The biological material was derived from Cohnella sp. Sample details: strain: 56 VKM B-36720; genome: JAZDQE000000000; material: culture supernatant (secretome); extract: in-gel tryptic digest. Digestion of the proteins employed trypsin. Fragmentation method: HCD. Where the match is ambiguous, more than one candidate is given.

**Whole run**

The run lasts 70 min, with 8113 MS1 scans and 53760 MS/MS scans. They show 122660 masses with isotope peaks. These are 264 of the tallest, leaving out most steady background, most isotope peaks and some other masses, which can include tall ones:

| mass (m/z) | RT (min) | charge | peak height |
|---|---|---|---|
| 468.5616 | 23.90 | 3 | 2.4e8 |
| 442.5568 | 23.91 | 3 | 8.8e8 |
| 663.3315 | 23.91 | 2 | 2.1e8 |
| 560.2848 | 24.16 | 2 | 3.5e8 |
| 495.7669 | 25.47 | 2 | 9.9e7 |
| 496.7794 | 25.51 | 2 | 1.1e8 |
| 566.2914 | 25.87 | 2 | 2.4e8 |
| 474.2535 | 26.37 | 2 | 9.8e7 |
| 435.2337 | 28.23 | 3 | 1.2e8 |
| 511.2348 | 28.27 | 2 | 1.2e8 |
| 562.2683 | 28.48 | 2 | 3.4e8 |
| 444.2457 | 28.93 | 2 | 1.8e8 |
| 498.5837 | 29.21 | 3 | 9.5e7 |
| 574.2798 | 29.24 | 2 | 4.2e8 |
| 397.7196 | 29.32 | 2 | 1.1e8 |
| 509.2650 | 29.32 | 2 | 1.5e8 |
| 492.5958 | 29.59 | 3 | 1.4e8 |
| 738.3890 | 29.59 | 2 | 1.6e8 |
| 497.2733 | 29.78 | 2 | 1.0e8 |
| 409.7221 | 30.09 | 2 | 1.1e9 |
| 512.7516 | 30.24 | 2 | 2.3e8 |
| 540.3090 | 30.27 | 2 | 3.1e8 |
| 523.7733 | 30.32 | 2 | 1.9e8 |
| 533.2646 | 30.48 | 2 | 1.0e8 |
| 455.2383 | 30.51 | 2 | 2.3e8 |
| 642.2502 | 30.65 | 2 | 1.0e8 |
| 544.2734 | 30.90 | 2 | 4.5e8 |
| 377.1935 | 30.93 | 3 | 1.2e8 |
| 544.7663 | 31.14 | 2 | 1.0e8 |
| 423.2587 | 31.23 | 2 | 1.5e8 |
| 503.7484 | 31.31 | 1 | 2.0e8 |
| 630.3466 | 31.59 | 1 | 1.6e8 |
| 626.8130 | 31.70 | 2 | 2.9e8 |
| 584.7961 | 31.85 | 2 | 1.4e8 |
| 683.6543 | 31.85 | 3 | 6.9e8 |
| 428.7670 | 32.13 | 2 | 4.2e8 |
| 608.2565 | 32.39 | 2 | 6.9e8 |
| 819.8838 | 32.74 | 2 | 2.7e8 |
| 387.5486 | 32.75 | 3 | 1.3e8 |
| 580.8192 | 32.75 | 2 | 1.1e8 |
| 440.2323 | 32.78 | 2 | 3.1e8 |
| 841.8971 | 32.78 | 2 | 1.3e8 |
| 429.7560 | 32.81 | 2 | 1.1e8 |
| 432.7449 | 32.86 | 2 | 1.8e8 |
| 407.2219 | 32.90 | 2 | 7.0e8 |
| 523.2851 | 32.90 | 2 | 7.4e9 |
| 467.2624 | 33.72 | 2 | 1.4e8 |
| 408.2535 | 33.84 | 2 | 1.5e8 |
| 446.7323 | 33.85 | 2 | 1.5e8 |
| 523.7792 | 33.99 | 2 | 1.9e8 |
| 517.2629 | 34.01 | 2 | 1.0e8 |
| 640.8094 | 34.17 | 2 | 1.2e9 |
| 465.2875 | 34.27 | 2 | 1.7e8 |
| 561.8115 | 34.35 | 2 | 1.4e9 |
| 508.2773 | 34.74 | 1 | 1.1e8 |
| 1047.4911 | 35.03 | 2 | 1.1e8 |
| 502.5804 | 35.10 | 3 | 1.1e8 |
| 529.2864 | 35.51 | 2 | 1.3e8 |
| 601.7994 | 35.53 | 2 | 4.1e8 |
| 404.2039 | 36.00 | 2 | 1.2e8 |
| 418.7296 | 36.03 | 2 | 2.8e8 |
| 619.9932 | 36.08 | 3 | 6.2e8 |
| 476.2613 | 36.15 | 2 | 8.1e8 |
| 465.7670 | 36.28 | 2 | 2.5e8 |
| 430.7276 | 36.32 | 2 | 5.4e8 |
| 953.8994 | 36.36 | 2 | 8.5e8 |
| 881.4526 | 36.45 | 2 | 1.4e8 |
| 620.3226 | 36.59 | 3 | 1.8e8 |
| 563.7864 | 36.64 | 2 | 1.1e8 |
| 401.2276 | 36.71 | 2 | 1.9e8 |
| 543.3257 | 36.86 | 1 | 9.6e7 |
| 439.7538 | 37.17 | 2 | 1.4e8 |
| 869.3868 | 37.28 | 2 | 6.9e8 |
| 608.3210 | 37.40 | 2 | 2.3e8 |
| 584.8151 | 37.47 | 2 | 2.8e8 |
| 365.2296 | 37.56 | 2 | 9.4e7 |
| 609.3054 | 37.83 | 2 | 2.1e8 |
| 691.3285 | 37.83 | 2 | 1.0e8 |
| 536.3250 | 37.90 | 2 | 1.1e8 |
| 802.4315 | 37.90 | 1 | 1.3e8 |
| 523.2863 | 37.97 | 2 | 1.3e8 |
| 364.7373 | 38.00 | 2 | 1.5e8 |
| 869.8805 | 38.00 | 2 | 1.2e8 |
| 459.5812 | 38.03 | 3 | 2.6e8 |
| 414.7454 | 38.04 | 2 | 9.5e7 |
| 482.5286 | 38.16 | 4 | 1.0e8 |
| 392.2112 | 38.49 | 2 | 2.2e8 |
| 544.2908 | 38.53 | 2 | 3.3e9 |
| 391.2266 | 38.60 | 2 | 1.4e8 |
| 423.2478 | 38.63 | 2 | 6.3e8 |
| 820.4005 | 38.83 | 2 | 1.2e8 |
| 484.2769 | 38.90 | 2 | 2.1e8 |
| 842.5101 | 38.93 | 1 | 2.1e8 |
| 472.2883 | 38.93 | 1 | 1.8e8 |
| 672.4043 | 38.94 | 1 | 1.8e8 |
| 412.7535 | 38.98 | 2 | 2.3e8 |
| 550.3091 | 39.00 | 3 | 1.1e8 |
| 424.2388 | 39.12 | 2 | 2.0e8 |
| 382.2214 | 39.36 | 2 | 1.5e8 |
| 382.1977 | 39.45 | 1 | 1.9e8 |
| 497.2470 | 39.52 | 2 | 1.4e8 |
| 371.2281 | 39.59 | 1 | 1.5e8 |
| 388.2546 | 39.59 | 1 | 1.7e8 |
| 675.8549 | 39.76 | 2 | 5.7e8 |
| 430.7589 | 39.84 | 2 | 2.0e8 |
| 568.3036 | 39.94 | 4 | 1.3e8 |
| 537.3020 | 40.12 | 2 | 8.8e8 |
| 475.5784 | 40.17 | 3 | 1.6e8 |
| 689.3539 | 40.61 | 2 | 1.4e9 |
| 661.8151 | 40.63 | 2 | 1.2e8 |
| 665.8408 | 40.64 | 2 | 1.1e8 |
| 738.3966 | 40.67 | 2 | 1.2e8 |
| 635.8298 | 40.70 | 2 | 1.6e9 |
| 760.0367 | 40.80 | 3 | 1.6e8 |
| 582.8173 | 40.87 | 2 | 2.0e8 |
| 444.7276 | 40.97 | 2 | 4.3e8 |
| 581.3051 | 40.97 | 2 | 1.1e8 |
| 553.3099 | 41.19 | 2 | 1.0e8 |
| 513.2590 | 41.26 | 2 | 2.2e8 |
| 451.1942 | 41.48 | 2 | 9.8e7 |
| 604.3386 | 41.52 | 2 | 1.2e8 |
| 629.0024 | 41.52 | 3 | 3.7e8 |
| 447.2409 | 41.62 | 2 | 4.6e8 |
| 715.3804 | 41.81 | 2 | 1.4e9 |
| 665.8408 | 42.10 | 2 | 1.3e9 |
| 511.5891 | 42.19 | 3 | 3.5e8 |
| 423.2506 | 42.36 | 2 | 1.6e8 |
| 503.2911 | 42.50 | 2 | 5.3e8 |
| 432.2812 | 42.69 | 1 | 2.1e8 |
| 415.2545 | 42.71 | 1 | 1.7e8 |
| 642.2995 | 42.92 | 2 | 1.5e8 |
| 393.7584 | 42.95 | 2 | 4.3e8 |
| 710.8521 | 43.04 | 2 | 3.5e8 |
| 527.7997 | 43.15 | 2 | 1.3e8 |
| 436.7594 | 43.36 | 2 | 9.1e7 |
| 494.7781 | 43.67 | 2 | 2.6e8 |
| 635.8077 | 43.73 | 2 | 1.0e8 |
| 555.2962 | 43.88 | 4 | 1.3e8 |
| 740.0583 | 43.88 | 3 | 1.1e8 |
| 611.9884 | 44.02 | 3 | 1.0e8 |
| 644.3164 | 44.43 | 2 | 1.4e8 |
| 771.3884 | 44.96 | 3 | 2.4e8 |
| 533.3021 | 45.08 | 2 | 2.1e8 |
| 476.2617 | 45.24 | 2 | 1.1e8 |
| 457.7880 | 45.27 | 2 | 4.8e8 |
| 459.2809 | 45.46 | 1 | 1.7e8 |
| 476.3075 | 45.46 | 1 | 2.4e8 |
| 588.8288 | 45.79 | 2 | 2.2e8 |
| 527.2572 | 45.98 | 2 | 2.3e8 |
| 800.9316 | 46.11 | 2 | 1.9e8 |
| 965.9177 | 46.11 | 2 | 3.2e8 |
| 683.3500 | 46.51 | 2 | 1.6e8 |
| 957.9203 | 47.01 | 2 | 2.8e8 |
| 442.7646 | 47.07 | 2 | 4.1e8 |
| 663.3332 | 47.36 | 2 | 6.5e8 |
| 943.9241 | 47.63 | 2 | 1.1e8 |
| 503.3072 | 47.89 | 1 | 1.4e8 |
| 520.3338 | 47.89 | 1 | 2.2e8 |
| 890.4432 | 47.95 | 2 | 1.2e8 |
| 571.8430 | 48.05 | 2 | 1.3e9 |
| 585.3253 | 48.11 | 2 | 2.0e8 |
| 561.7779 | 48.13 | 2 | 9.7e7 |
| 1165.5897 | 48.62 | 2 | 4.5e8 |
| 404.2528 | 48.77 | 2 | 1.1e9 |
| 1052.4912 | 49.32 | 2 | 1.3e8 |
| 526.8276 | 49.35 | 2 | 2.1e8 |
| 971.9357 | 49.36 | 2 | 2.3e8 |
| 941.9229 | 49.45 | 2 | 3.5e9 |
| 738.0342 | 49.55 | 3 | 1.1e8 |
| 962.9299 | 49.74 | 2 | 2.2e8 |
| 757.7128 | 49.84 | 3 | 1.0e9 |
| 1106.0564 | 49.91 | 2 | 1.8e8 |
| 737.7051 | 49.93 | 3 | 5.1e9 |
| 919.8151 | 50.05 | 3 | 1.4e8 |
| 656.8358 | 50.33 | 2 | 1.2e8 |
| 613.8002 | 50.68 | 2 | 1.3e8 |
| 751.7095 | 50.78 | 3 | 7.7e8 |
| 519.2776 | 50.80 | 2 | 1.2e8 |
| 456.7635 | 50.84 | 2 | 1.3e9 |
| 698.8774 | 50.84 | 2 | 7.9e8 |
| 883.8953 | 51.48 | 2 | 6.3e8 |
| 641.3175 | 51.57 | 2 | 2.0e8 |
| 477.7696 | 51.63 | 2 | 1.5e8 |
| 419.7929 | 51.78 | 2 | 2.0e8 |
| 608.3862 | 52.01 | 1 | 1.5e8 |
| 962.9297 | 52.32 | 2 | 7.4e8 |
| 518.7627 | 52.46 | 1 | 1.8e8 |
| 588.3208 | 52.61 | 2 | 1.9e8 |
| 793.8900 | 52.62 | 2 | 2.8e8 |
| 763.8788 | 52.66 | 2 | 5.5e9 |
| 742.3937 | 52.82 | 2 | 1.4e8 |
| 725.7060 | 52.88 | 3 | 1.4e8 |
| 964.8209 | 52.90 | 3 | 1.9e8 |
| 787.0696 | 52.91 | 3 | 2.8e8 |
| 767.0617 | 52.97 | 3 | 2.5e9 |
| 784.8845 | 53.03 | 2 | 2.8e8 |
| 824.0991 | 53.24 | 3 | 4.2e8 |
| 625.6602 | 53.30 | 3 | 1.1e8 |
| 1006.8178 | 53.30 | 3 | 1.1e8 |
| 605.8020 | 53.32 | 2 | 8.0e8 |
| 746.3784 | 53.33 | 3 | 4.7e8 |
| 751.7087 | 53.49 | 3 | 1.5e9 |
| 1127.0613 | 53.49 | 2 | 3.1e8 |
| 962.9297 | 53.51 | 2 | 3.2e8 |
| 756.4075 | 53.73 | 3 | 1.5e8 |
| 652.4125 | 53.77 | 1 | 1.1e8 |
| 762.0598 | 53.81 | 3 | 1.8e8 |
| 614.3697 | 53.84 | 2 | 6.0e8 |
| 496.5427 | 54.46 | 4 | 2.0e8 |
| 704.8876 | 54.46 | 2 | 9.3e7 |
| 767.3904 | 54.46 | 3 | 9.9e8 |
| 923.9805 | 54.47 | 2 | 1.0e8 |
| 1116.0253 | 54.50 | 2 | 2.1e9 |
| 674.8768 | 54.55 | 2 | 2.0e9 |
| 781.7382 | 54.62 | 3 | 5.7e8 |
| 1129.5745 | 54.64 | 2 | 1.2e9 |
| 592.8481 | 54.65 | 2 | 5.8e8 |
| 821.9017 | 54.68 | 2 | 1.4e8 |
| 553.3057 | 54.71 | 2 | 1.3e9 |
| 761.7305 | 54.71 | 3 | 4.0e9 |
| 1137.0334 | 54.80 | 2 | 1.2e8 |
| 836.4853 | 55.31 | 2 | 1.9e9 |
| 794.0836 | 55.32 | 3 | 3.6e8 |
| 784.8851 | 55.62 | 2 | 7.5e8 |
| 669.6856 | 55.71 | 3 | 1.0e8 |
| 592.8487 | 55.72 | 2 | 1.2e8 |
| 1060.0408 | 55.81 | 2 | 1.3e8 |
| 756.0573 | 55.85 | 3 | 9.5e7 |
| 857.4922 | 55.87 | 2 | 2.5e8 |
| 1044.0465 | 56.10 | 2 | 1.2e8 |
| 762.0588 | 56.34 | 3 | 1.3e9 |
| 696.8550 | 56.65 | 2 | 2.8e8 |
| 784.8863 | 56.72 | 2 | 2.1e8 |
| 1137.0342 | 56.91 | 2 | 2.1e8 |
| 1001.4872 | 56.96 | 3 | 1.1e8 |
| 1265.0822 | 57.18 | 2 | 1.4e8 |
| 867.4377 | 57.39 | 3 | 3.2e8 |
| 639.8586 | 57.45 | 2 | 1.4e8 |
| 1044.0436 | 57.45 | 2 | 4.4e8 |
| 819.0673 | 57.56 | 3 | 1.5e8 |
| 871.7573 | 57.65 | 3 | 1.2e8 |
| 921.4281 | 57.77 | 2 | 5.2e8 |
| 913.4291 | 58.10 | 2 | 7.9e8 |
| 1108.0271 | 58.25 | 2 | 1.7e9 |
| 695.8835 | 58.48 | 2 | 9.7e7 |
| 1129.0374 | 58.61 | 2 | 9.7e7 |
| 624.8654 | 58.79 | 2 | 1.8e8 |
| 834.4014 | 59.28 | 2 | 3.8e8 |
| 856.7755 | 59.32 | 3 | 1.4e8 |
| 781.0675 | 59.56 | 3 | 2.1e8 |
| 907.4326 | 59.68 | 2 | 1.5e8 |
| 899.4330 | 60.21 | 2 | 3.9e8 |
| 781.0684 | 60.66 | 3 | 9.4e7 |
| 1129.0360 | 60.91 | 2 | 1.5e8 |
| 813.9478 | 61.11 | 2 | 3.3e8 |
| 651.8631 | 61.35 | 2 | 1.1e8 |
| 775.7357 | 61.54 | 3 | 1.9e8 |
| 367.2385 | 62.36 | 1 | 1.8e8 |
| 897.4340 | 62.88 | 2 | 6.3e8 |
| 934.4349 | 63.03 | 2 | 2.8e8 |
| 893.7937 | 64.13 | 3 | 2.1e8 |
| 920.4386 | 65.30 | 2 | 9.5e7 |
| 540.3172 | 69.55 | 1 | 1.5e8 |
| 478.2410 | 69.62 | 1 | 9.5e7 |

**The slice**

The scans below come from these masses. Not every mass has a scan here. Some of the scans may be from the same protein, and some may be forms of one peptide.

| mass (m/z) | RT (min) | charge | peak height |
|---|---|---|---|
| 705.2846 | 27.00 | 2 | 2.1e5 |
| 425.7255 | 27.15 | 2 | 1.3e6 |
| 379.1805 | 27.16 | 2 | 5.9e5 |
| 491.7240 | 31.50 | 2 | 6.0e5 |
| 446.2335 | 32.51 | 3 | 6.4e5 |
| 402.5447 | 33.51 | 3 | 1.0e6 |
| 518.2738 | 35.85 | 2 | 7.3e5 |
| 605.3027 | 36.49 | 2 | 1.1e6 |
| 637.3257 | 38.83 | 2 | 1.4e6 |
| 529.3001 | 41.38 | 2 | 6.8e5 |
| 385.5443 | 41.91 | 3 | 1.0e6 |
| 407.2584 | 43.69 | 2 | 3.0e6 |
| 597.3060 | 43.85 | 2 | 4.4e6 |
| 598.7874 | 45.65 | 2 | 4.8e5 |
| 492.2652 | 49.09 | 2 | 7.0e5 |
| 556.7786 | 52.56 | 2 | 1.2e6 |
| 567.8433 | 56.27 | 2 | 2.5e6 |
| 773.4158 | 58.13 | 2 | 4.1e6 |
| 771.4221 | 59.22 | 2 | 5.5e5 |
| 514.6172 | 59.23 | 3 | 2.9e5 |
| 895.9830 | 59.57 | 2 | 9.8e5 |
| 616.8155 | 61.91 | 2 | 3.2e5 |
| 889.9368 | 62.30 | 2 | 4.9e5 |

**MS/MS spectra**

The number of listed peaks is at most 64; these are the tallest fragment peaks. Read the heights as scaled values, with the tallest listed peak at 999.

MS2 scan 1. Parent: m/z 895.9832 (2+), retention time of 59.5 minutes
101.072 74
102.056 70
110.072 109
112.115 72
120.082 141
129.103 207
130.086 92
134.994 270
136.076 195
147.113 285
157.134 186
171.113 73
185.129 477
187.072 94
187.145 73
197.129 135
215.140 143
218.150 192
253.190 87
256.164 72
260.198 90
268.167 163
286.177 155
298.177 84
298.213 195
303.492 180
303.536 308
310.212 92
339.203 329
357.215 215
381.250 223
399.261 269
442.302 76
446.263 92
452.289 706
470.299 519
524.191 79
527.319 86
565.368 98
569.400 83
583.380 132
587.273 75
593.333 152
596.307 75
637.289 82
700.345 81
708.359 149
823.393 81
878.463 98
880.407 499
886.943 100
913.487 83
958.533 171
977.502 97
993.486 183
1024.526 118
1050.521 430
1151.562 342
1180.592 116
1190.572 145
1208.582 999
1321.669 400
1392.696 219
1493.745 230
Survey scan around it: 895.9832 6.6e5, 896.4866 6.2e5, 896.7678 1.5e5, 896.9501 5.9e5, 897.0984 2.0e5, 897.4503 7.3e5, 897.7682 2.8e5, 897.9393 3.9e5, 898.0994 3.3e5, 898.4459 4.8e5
Fragment assignments:
mz,ion
147.113,y1
218.150,y2
446.263,y4
593.333,y5
708.359,y6
823.393,y7
880.407,y8
993.486,y9
1050.521,y10
1151.562,y11
1208.582,y12
1321.669,y13
1392.696,y14
1493.745,y15
185.129,b2
298.213,b3
399.261,b4
470.299,b5
583.380,b6
129.103,y1-H2O
130.086,y1-NH3
1190.572,y12-H2O
381.250,b4-H2O
452.289,b5-H2O
565.368,b6-H2O
157.134,a2
442.302,a5
171.113,int. LG
187.145,int. IT-CO
197.129,int. IT-H2O
215.140,int. IT
268.167,int. ITA-H2O
286.177,int. ITA
120.082,F immonium
Ranking:
#1 AIITALGTGIGDDFDIAK, almost certain, 99%
Source protein: DNA gyrase subunit B (gyrB, A0ABT6TT34, Cohnella hashimotonis)

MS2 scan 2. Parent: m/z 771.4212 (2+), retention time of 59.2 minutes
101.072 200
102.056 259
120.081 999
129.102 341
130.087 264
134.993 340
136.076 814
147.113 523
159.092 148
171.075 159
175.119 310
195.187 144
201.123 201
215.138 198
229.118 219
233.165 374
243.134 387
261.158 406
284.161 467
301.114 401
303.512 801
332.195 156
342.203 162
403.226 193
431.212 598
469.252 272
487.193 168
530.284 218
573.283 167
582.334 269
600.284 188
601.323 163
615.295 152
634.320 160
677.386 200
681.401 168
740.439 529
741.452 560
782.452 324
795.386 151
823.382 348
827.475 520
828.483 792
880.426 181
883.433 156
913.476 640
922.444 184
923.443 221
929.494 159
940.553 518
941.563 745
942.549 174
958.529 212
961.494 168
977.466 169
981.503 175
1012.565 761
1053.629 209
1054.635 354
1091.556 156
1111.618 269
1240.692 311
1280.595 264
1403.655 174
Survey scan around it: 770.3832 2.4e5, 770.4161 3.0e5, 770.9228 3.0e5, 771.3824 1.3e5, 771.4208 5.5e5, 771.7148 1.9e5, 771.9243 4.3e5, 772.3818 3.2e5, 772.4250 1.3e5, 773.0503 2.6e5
Fragment assignments:
mz,ion
147.113,y1
261.158,y3
332.195,y4
469.252,y5
582.334,y6
681.401,y7
782.452,y8
913.476,y9
1012.565,y10
1111.618,y11
1240.692,y12
677.386,y13²⁺
431.212,b4
530.284,b5
129.102,y1-H2O
130.087,y1-NH3
171.075,b2-H2O
284.161,b3-H2O
342.203,int. LEV
102.056,E immonium
Ranking:
#1 STLEVVMTVLHAGGK, almost certain, 99%
Source protein: DNA gyrase subunit B (gyrB, A0ABT6TT34, Cohnella hashimotonis)

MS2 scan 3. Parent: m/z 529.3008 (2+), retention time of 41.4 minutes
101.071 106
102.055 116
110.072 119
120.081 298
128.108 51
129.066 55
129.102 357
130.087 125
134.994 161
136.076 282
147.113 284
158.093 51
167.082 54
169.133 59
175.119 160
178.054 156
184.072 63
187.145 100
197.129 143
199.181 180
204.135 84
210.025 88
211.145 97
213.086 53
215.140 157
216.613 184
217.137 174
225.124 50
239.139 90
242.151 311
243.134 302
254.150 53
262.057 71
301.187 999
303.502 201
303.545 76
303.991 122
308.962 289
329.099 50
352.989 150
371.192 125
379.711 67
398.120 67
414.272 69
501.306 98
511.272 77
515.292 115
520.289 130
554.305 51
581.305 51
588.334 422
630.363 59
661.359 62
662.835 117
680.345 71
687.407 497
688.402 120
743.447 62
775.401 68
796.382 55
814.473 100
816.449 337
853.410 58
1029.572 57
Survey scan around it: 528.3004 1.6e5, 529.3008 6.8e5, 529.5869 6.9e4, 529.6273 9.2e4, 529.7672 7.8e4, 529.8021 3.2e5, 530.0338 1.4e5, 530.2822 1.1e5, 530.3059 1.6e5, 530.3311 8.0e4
Fragment assignments:
mz,ion
147.113,y1
204.135,y2
301.187,y3
414.272,y4
501.306,y5
588.334,y6
687.407,y7
816.449,y8
129.066,b2
242.151,b3
371.192,b4
129.102,y1-H2O
130.087,y1-NH3
101.071,a2
520.289,parent-H2O²⁺
102.055,E immonium
Ranking:
#1 GALEVSSLPGK, almost certain, 99%
Source protein: DNA gyrase subunit B (gyrB, A0ABT6TT34, Cohnella hashimotonis)

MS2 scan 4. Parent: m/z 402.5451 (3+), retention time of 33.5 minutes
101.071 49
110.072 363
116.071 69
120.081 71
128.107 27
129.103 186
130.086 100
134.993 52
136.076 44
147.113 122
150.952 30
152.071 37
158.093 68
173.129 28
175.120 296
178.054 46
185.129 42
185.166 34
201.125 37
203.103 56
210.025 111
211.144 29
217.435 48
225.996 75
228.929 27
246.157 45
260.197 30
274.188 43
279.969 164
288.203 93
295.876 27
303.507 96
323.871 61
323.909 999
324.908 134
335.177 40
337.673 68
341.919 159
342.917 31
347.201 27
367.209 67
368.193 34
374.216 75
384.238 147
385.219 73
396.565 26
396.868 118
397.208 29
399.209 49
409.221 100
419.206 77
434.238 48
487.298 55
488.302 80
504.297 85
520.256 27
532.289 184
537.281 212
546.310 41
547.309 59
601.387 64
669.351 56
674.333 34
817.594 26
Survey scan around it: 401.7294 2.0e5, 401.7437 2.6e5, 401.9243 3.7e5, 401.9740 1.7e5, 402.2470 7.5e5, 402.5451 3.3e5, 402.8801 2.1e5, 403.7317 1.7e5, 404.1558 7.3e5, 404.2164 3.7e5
Fragment assignments:
mz,ion
175.120,y1
246.157,y2
409.221,y3
537.281,y4
674.333,y5
337.673,y5²⁺
419.206,b3
532.289,b4
669.351,b5
335.177,b5²⁺
399.209,b6²⁺
158.093,y1-NH3
520.256,y4-NH3
504.297,a4
396.868,parent-NH3³⁺
101.071,Q immonium
110.072,H immonium
120.081,F immonium
136.076,Y immonium
Ranking:
#1 RDFIHQYAR, almost certain, 99%
Source protein: DNA gyrase subunit B (gyrB, A0ABT6TT34, Cohnella hashimotonis)

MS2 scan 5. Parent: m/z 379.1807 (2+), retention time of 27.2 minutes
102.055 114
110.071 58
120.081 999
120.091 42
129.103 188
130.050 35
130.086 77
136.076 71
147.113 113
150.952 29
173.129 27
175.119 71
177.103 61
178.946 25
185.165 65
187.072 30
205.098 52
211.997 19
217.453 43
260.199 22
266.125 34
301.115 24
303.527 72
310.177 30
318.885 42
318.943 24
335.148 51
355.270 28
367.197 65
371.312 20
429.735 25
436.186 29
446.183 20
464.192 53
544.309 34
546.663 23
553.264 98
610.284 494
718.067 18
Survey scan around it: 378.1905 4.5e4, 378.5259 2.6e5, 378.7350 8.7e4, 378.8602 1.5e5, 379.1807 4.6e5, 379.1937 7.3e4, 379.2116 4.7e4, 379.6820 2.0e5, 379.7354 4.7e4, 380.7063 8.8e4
Fragment assignments:
mz,ion
147.113,y1
310.177,y2
367.197,y3
553.264,y5
610.284,y6
205.098,b2
129.103,y1-H2O
130.086,y1-NH3
177.103,a2
187.072,int. GE
301.115,int. GGEG
102.055,E immonium
120.081,F immonium
136.076,Y immonium
Ranking:
#1 FGGEGYK, almost certain, 98%
Source protein: DNA gyrase subunit B (gyrB, A0ABT6TT34, Cohnella hashimotonis)

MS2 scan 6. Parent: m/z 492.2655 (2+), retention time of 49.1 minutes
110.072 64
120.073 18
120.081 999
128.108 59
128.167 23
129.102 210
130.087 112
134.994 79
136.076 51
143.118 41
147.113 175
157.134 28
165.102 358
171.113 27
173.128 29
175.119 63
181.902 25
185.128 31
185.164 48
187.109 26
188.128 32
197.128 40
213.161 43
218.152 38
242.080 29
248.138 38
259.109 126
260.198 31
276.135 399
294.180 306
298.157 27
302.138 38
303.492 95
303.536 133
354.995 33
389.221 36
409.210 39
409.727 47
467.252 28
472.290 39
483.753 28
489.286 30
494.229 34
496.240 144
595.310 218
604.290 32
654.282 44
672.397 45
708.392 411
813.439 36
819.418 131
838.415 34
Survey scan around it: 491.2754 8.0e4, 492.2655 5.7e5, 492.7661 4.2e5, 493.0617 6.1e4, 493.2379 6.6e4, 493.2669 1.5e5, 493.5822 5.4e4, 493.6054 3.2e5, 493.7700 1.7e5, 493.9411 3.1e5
Fragment assignments: none
Ranking: none found

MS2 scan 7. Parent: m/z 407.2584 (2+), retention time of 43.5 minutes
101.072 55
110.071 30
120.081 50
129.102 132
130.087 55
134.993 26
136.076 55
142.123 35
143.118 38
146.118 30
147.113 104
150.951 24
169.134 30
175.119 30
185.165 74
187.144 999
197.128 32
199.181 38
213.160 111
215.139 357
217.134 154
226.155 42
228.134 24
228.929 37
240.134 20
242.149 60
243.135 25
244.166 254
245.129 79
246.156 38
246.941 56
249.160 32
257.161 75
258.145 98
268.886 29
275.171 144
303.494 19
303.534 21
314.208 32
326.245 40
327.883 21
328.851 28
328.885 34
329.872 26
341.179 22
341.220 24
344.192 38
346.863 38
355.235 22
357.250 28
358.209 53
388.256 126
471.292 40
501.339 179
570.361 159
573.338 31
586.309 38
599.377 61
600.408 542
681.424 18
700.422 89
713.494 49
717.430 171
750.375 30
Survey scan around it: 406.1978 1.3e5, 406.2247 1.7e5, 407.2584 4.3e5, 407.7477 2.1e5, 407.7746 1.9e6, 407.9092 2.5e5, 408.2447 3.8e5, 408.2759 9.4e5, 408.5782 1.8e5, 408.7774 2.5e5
Fragment assignments:
mz,ion
147.113,y1
244.166,y2
357.250,y3
599.377,y5
700.422,y6
215.139,b2
129.102,y1-H2O
130.087,y1-NH3
226.155,y2-H2O
197.128,b2-H2O
187.144,a2
Ranking:
#1 LTELLPK, almost certain, 98%
Source protein: carbonic anhydrase (KB449_11485, A0ABT6TFV2, Cohnella hashimotonis)

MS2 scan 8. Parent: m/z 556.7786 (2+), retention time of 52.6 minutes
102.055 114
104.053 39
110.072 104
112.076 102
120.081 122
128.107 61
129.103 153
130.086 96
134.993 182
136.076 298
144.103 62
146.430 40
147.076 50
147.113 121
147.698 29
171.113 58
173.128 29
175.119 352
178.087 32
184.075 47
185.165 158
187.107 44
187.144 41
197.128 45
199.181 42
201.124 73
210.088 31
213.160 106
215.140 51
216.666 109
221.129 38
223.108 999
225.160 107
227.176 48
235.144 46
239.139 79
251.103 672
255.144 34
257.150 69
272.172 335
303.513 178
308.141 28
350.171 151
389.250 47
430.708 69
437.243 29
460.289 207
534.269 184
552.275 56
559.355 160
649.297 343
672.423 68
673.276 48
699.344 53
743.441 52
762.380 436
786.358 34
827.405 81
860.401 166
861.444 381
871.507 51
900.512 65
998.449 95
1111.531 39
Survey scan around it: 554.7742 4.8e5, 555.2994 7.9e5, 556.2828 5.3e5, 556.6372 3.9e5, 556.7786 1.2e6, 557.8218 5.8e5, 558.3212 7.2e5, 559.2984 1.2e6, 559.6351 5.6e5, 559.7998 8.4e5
Fragment assignments:
mz,ion
175.119,y1
534.269,y4
649.297,y5
762.380,y6
861.444,y7
251.103,b2
350.171,b3
223.108,a2
185.165,int. VL-CO
187.107,int. SV
213.160,int. VL
120.081,F immonium
136.076,Y immonium
Ranking:
#1 YSVLDFPDR with an M+1 precursor, almost certain, 98%
Source protein: Pyruvyl transferase EpsO (DFP98_11292, A0A3D9JQQ8, Cohnella phaseoli)

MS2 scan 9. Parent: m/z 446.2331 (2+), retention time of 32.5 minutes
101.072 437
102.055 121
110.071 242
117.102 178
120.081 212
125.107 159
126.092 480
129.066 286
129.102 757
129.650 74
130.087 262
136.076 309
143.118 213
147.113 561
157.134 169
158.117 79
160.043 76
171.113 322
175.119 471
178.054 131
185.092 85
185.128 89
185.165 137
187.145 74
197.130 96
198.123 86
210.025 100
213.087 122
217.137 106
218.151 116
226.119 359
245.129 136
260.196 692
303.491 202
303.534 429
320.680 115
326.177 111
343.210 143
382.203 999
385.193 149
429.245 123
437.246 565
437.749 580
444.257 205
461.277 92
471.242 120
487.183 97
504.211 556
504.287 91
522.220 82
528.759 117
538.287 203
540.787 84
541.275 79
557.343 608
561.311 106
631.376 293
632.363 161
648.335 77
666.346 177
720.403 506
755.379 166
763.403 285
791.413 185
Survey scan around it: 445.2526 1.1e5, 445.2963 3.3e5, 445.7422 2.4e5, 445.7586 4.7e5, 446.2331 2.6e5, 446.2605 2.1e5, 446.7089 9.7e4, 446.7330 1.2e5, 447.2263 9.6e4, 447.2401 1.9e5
Fragment assignments:
mz,ion
147.113,y1
260.196,y2
538.287,y4
666.346,y5
763.403,y6
382.203,y6²⁺
129.066,b2
226.119,b3
129.102,y1-H2O
130.087,y1-NH3
648.335,y5-H2O
101.072,a2
198.123,a3
504.211,int. PQYD
136.076,Y immonium
Ranking:
#1 GAPQYDIK, about even, 50%
#2 GAPQYDLK, less likely, 20%
Source protein: DNA gyrase subunit B (gyrB, A0ABT6TT34, Cohnella hashimotonis), if the peptide is right

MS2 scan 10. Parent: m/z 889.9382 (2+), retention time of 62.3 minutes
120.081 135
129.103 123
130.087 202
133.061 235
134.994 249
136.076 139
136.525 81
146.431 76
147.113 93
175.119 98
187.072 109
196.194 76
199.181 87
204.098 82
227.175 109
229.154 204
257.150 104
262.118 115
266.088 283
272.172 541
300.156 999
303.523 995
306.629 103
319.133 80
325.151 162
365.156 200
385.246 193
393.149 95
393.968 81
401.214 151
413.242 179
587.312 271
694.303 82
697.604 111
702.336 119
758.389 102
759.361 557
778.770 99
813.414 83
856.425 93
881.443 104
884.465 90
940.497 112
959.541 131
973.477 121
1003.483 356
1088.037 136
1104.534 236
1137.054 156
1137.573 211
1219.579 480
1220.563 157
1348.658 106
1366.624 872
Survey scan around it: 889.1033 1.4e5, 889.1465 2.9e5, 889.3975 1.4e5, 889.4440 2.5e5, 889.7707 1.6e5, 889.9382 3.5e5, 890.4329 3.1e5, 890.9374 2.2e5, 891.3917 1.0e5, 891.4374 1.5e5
Fragment assignments:
mz,ion
175.119,y1
272.172,y2
401.214,y3
587.312,y5
702.336,y6
759.361,y7
1003.483,y9
1104.534,y10
1219.579,y11
1366.624,y12
187.072,b2
300.156,b3
413.242,b4
385.246,a4
199.181,int. LI-CO
227.175,int. LI
120.081,F immonium
Ranking:
#1 ADLIFDTLMGDSVEPR, almost certain, 99%
Source protein: DNA gyrase subunit B (gyrB, A0ABT6TT34, Cohnella hashimotonis)

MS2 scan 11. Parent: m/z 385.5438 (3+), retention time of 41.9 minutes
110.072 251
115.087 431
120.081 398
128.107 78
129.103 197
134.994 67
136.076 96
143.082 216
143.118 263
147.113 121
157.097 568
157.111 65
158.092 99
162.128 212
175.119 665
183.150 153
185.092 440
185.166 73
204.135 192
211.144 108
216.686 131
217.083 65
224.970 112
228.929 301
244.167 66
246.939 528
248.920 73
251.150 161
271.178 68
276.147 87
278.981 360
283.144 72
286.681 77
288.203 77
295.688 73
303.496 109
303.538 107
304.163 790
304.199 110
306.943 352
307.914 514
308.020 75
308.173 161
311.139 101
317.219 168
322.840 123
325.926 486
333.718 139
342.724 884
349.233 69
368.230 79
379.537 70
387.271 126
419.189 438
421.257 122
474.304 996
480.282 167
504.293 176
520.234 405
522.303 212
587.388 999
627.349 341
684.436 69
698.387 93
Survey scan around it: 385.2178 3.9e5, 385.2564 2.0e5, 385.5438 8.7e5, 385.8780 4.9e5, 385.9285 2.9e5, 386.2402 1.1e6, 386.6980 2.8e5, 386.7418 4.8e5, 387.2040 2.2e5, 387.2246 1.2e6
Fragment assignments:
mz,ion
175.119,y1
304.163,y2
419.189,y3
520.234,y4
308.173,b3
421.257,b4
522.303,b5
158.092,y1-NH3
504.293,b5-H2O
143.118,a2
379.537,parent-H2O³⁺
110.072,H immonium
Ranking:
#1 GIHLTLTDER, almost certain, 99%
Source protein: DNA gyrase subunit B (gyrB, A0ABT6TT34, Cohnella hashimotonis)

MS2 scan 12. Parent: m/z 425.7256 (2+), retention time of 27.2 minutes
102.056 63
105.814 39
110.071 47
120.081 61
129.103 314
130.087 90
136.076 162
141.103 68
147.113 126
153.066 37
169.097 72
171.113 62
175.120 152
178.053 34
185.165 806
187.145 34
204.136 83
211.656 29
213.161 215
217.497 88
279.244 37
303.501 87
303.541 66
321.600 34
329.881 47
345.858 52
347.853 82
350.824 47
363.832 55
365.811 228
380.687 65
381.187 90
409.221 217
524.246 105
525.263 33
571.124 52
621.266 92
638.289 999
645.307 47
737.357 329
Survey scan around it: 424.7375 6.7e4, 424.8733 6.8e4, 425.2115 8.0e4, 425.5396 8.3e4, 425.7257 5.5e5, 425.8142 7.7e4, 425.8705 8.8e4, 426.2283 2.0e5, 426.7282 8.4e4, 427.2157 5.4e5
Fragment assignments:
mz,ion
175.120,y1
409.221,y3
524.246,y4
638.289,y5
737.357,y6
213.161,b2
621.266,y5-NH3
185.165,a2
136.076,Y immonium
Ranking:
#1 IVNDYAR, almost certain, 99%
Source protein: DNA gyrase subunit B (gyrB, A0ABT6TT34, Cohnella hashimotonis)

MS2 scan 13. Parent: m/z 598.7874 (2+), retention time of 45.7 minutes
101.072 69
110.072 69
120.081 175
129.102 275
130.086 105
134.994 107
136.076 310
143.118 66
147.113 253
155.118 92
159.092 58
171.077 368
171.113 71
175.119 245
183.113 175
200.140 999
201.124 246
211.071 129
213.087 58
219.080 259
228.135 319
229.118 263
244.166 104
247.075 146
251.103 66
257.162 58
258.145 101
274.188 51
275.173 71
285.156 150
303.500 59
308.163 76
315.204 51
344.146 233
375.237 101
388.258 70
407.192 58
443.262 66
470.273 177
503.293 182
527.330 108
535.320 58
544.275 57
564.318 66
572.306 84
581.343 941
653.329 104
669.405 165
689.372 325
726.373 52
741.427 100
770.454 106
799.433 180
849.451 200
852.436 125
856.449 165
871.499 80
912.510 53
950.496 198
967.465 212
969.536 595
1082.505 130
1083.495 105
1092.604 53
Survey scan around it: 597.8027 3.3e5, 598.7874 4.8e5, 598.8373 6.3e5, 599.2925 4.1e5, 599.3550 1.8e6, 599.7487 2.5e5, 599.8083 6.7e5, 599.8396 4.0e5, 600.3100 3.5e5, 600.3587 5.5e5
Fragment assignments:
mz,ion
147.113,y1
852.436,y7
967.465,y8
1082.505,y9
229.118,b2
344.146,b3
129.102,y1-H2O
130.086,y1-NH3
201.124,a2
Ranking:
#1 LDDEMKAM(+15.99)VK with an M+1 precursor, less likely, 30%
#2 LDDEM(+15.99)KAMVK with an M+1 precursor, less likely, 20%
Source protein: Peptide chain release factor 1 (prfA, A0ABT6TVJ4, Cohnella hashimotonis), if the peptide is right

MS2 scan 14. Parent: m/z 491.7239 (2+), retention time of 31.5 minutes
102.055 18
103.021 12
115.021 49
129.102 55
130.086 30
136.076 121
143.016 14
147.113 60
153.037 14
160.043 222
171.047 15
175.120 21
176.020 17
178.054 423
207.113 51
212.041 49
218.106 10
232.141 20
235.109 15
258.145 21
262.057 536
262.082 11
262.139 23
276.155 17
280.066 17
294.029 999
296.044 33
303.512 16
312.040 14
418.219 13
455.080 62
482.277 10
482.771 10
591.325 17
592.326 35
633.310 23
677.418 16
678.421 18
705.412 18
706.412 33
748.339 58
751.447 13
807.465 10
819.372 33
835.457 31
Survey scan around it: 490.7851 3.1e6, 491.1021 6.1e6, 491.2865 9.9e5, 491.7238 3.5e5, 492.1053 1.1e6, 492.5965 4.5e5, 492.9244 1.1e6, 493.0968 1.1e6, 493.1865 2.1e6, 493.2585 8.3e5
Fragment assignments:
mz,ion
175.120,y1
418.219,y3
633.310,y5
748.339,y6
819.372,y7
235.109,b2
207.113,a2
136.076,Y immonium
Ranking:
#1 YADSQGWR, more likely than not, 75%
Source protein: Peptide chain release factor 1 (prfA, A0ABT6TVJ4, Cohnella hashimotonis), if the peptide is right

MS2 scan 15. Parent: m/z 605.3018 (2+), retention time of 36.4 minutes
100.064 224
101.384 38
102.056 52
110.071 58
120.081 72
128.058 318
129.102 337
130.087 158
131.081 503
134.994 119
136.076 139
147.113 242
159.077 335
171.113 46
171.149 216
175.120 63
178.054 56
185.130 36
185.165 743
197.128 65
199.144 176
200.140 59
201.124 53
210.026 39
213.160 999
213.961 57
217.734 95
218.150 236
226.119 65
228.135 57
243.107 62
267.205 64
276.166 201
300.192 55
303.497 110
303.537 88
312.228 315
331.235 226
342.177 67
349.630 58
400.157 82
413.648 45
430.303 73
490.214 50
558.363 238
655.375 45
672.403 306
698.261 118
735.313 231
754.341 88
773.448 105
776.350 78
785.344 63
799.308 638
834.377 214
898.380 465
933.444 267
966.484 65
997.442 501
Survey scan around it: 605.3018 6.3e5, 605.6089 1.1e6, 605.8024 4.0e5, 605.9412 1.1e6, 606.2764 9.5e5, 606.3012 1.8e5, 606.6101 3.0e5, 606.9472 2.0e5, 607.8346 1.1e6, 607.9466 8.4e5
Fragment assignments:
mz,ion
175.120,y1
276.166,y2
698.261,y5
349.630,y5²⁺
799.308,y6
400.157,y6²⁺
898.380,y7
997.442,y8
213.160,b2
312.228,b3
735.313,y6-CH4SO
834.377,y7-CH4SO
933.444,y8-CH4SO
490.214,y8-H2O²⁺
185.165,a2
171.149,int. VV-CO
199.144,int. VV
201.124,int. VT
300.192,int. VVT
Ranking:
#1 LVVVTC(+57.02)M(+15.99)DTR, almost certain, 99%
Source protein: carbonic anhydrase (KB449_11485, A0ABT6TFV2, Cohnella hashimotonis)

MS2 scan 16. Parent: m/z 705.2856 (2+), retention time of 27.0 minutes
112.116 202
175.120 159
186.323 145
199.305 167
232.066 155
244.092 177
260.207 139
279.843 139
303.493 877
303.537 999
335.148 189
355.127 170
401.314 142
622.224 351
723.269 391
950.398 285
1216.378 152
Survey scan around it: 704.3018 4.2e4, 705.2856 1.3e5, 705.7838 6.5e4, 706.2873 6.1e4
Fragment assignments:
mz,ion
175.120,y1
335.148,y2
622.224,y5
723.269,y6
950.398,y8
244.092,b2
355.127,b3-H2O
Ranking:
#1 ENESNLTGDDC(+57.02)R, almost certain, 99%
Source protein: DNA gyrase subunit B (gyrB, A0ABT6TT34, Cohnella hashimotonis)

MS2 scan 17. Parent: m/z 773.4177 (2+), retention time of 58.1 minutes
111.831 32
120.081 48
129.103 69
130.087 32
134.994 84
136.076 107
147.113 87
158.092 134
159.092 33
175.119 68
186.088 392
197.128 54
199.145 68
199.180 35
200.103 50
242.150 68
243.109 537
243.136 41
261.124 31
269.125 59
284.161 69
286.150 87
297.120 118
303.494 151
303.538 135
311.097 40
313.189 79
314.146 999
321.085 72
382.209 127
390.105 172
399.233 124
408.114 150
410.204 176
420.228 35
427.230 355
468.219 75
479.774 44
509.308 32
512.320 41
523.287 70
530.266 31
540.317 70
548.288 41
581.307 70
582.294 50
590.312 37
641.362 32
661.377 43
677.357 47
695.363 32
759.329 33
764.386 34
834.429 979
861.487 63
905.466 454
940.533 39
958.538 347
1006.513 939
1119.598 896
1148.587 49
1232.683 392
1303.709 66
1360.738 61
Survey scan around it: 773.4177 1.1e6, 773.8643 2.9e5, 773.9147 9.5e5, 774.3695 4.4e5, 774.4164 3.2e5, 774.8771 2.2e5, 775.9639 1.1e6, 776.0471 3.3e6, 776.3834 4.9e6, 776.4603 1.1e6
Fragment assignments:
mz,ion
175.119,y1
590.312,y5
834.429,y7
905.466,y8
1006.513,y9
1119.598,y10
1232.683,y11
1303.709,y12
1360.738,y13
186.088,b2
243.109,b3
314.146,b4
427.230,b5
540.317,b6
641.362,b7
297.120,b4-NH3
410.204,b5-NH3
523.287,b6-NH3
158.092,a2
286.150,a4
399.233,a5
512.320,a6
200.103,int. AGA
242.150,int. GAI
313.189,int. AGAI
120.081,F immonium
Ranking:
#1 NAGAIITAPFGNIMR, almost certain, 99%
Source protein: carbonic anhydrase (KB449_11485, A0ABT6TFV2, Cohnella hashimotonis)

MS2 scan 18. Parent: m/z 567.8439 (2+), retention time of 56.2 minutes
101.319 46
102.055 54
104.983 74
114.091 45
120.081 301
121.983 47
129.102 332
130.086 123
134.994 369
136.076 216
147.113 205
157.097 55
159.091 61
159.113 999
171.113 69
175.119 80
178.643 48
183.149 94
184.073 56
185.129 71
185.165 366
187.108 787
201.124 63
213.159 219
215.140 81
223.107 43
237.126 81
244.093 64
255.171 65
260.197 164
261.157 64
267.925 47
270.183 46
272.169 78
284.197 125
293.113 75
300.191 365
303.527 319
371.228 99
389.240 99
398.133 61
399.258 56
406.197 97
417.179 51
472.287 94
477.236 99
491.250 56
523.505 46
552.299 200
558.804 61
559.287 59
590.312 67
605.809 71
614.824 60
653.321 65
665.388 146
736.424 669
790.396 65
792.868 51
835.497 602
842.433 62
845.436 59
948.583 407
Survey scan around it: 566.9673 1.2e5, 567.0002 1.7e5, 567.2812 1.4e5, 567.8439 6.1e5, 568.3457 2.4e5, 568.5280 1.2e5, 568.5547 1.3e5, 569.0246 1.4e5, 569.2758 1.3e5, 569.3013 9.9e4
Fragment assignments:
mz,ion
147.113,y1
260.197,y2
389.240,y3
552.299,y4
665.388,y5
736.424,y6
835.497,y7
948.583,y8
187.108,b2
300.191,b3
399.258,b4
129.102,y1-H2O
130.086,y1-NH3
371.228,y3-H2O
159.113,a2
171.113,int. VA
185.129,int. AL
185.165,int. VI-CO
213.159,int. VI
284.197,int. IVA
293.113,int. YE
406.197,int. LYE
477.236,int. ALYE
102.055,E immonium
136.076,Y immonium
Ranking:
#1 SVIVALYELK, almost certain, 99%
Source protein: carbonic anhydrase (KB449_11485, A0ABT6TFV2, Cohnella hashimotonis)

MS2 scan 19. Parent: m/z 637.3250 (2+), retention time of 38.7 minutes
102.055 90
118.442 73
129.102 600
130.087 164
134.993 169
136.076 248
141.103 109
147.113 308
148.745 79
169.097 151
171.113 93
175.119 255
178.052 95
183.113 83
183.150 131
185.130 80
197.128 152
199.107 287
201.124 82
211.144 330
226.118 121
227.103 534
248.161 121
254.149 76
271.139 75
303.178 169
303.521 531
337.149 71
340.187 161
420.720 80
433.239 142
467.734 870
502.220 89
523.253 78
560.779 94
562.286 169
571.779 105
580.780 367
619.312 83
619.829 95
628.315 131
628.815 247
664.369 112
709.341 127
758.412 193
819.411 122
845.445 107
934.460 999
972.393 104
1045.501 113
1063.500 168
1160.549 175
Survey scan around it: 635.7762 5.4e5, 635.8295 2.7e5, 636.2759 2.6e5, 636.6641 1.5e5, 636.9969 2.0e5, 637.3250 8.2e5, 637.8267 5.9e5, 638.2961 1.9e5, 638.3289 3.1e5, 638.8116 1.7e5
Fragment assignments:
mz,ion
147.113,y1
248.161,y2
433.239,y4
562.286,y5
709.341,y6
934.460,y8
467.734,y8²⁺
1063.500,y9
1160.549,y10
580.780,y10²⁺
211.144,b2
340.187,b3
129.102,y1-H2O
130.087,y1-NH3
819.411,y7-H2O
1045.501,y9-H2O
523.253,y9-H2O²⁺
571.779,y10-H2O²⁺
183.150,a2
628.315,parent-H2O²⁺
628.815,parent-NH3²⁺
199.107,int. PE-CO
226.118,int. PQ
227.103,int. PE
102.055,E immonium
Ranking:
#1 IPEPQFEGQTK, almost certain, 99%
Source protein: DNA gyrase subunit B (gyrB, A0ABT6TT34, Cohnella hashimotonis)

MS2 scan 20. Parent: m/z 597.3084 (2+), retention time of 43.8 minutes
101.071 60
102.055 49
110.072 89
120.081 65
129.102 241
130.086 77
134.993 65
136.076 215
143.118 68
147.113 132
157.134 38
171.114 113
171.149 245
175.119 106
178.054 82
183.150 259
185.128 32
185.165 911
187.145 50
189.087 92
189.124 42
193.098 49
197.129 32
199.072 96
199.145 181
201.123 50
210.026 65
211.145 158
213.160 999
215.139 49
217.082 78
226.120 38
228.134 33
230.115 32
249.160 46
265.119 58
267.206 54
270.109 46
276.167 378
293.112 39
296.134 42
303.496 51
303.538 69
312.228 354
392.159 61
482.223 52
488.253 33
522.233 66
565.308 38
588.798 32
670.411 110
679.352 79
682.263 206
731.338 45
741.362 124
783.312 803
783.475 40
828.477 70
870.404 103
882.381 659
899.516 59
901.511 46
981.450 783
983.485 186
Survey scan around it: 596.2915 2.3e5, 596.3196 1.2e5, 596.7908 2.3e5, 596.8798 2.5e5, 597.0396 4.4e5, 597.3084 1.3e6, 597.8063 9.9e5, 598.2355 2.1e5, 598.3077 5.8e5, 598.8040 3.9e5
Against scan 15, the neutral mass is about 15.99 Da lighter. Recurring here: scan 15's b2, b3, y1 and y2. Moved by the same mass, divided by the ion's charge: that scan's y5 to 682.263, y6 to 783.312, y6²⁺ to 392.159, y7 to 882.381, y8 to 981.450.
Fragment assignments:
mz,ion
175.119,y1
276.167,y2
522.233,y4
682.263,y5
783.312,y6
392.159,y6²⁺
882.381,y7
981.450,y8
213.160,b2
312.228,b3
482.223,y8-H2O²⁺
185.165,a2
171.149,int. VV-CO
189.087,int. DT-CO
199.072,int. DT-H2O
199.145,int. VV
201.123,int. VT
217.082,int. DT
Ranking:
#1 LVVVTC(+57.02)MDTR, almost certain, 99%
Source protein: carbonic anhydrase (KB449_11485, A0ABT6TFV2, Cohnella hashimotonis)

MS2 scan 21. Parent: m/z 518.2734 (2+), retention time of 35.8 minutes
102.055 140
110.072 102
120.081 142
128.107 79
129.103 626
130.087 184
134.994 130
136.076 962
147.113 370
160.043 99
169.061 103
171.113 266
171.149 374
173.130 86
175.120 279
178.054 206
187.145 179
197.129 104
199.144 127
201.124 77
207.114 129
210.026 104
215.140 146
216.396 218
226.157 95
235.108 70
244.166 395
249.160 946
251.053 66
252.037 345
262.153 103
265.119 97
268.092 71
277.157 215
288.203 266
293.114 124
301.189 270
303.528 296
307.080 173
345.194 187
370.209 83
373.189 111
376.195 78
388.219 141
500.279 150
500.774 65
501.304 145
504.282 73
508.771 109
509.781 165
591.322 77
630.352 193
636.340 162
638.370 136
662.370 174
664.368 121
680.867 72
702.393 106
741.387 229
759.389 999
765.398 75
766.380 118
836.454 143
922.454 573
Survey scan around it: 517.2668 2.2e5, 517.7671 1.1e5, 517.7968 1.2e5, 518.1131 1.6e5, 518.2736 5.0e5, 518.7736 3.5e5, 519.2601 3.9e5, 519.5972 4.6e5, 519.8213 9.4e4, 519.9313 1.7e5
Fragment assignments:
mz,ion
147.113,y1
244.166,y2
388.219,y4
501.304,y5
630.352,y6
759.389,y7
922.454,y8
277.157,b2
129.103,y1-H2O
130.087,y1-NH3
226.157,y2-H2O
370.209,y4-H2O
249.160,a2
171.113,int. LG
265.119,int. YE-CO
293.114,int. YE
102.055,E immonium
136.076,Y immonium
Ranking:
#1 IYEELGSPK, almost certain, 99%
Source protein: Carbohydrate ABC transporter substrate-binding protein (CUT1 family) (DFP98_13841, A0A3D9I4F9, Cohnella phaseoli)

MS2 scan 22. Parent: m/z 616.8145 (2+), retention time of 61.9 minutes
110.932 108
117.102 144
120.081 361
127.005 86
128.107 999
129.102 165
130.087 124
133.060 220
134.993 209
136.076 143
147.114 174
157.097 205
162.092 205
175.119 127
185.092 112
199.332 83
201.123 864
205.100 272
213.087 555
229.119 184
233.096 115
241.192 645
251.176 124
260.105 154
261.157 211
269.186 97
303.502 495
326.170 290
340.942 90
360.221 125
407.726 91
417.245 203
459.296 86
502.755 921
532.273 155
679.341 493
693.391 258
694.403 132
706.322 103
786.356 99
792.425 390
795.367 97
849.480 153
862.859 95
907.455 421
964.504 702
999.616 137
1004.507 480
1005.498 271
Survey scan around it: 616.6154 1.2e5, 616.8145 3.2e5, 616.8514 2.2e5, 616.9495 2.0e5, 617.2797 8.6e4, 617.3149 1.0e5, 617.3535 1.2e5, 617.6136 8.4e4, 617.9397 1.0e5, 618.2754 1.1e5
Fragment assignments:
mz,ion
175.119,y1
417.245,y3
532.273,y4
679.341,y5
792.425,y6
907.455,y7
1004.507,y8
502.755,y8²⁺
229.119,b2
326.170,b3
201.123,a2
120.081,F immonium
Ranking:
#1 DLPDIFDLER, almost certain, 99%
Source protein: Extracellular solute-binding protein (KB449_24910, A0ABT6TMY3, Cohnella hashimotonis)

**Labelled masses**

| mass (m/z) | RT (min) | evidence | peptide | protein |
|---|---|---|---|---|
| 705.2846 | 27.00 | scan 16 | ENESNLTGDDC(+57.02)R | gyrB |
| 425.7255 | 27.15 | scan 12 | IVNDYAR | gyrB |
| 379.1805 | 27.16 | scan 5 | FGGEGYK | gyrB |
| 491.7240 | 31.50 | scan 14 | YADSQGWR (uncertain) | prfA, if the peptide is right |
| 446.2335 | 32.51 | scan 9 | GAPQYDIK (only a guess) | gyrB, if the peptide is right |
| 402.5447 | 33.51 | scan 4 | RDFIHQYAR | gyrB |
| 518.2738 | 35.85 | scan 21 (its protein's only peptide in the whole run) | IYEELGSPK | Carbohydrate ABC transporter substrate-binding protein (CUT1 family) (A0A3D9I4F9) (rests on one peptide) |
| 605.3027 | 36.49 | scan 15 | LVVVTC(+57.02)M(+15.99)DTR | carbonic anhydrase (A0ABT6TFV2) |
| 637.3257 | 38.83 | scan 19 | IPEPQFEGQTK | gyrB |
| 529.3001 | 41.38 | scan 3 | GALEVSSLPGK | gyrB |
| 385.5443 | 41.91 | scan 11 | GIHLTLTDER | gyrB |
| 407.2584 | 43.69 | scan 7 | LTELLPK | carbonic anhydrase (A0ABT6TFV2) |
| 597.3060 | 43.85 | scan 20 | LVVVTC(+57.02)MDTR | carbonic anhydrase (A0ABT6TFV2) |
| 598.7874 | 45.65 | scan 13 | LDDEMKAM(+15.99)VK with an M+1 precursor (only a guess) | prfA, if the peptide is right |
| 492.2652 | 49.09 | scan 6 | unknown | - |
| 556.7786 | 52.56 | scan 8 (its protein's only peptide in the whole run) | YSVLDFPDR with an M+1 precursor | Pyruvyl transferase EpsO (A0A3D9JQQ8) (rests on one peptide) |
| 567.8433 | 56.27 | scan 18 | SVIVALYELK | carbonic anhydrase (A0ABT6TFV2) |
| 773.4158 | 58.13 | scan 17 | NAGAIITAPFGNIMR | carbonic anhydrase (A0ABT6TFV2) |
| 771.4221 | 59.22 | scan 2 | STLEVVMTVLHAGGK | gyrB |
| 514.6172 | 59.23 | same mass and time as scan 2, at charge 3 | STLEVVMTVLHAGGK | gyrB |
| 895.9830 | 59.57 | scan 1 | AIITALGTGIGDDFDIAK | gyrB |
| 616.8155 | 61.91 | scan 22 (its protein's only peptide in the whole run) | DLPDIFDLER | Extracellular solute-binding protein (A0ABT6TMY3) (rests on one peptide) |
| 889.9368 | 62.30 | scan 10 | ADLIFDTLMGDSVEPR | gyrB |

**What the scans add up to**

- Scans 1, 2, 3, 4, 5, 10, 11, 12, 16 and 19: 10 peptides of DNA gyrase subunit B (gyrB, A0ABT6TT34, Cohnella hashimotonis). These scans cover residues 91-112, 202-211, 294-300, 307-318, 329-339, 398-408, 471-488 and 605-629 of its 636 residues. Scan 9 may belong here too.
- Scans 7, 15, 17, 18 and 20: 4 peptides of carbonic anhydrase (KB449_11485, A0ABT6TFV2, Cohnella hashimotonis). These scans cover residues 33-49 and 63-87 of its 199 residues.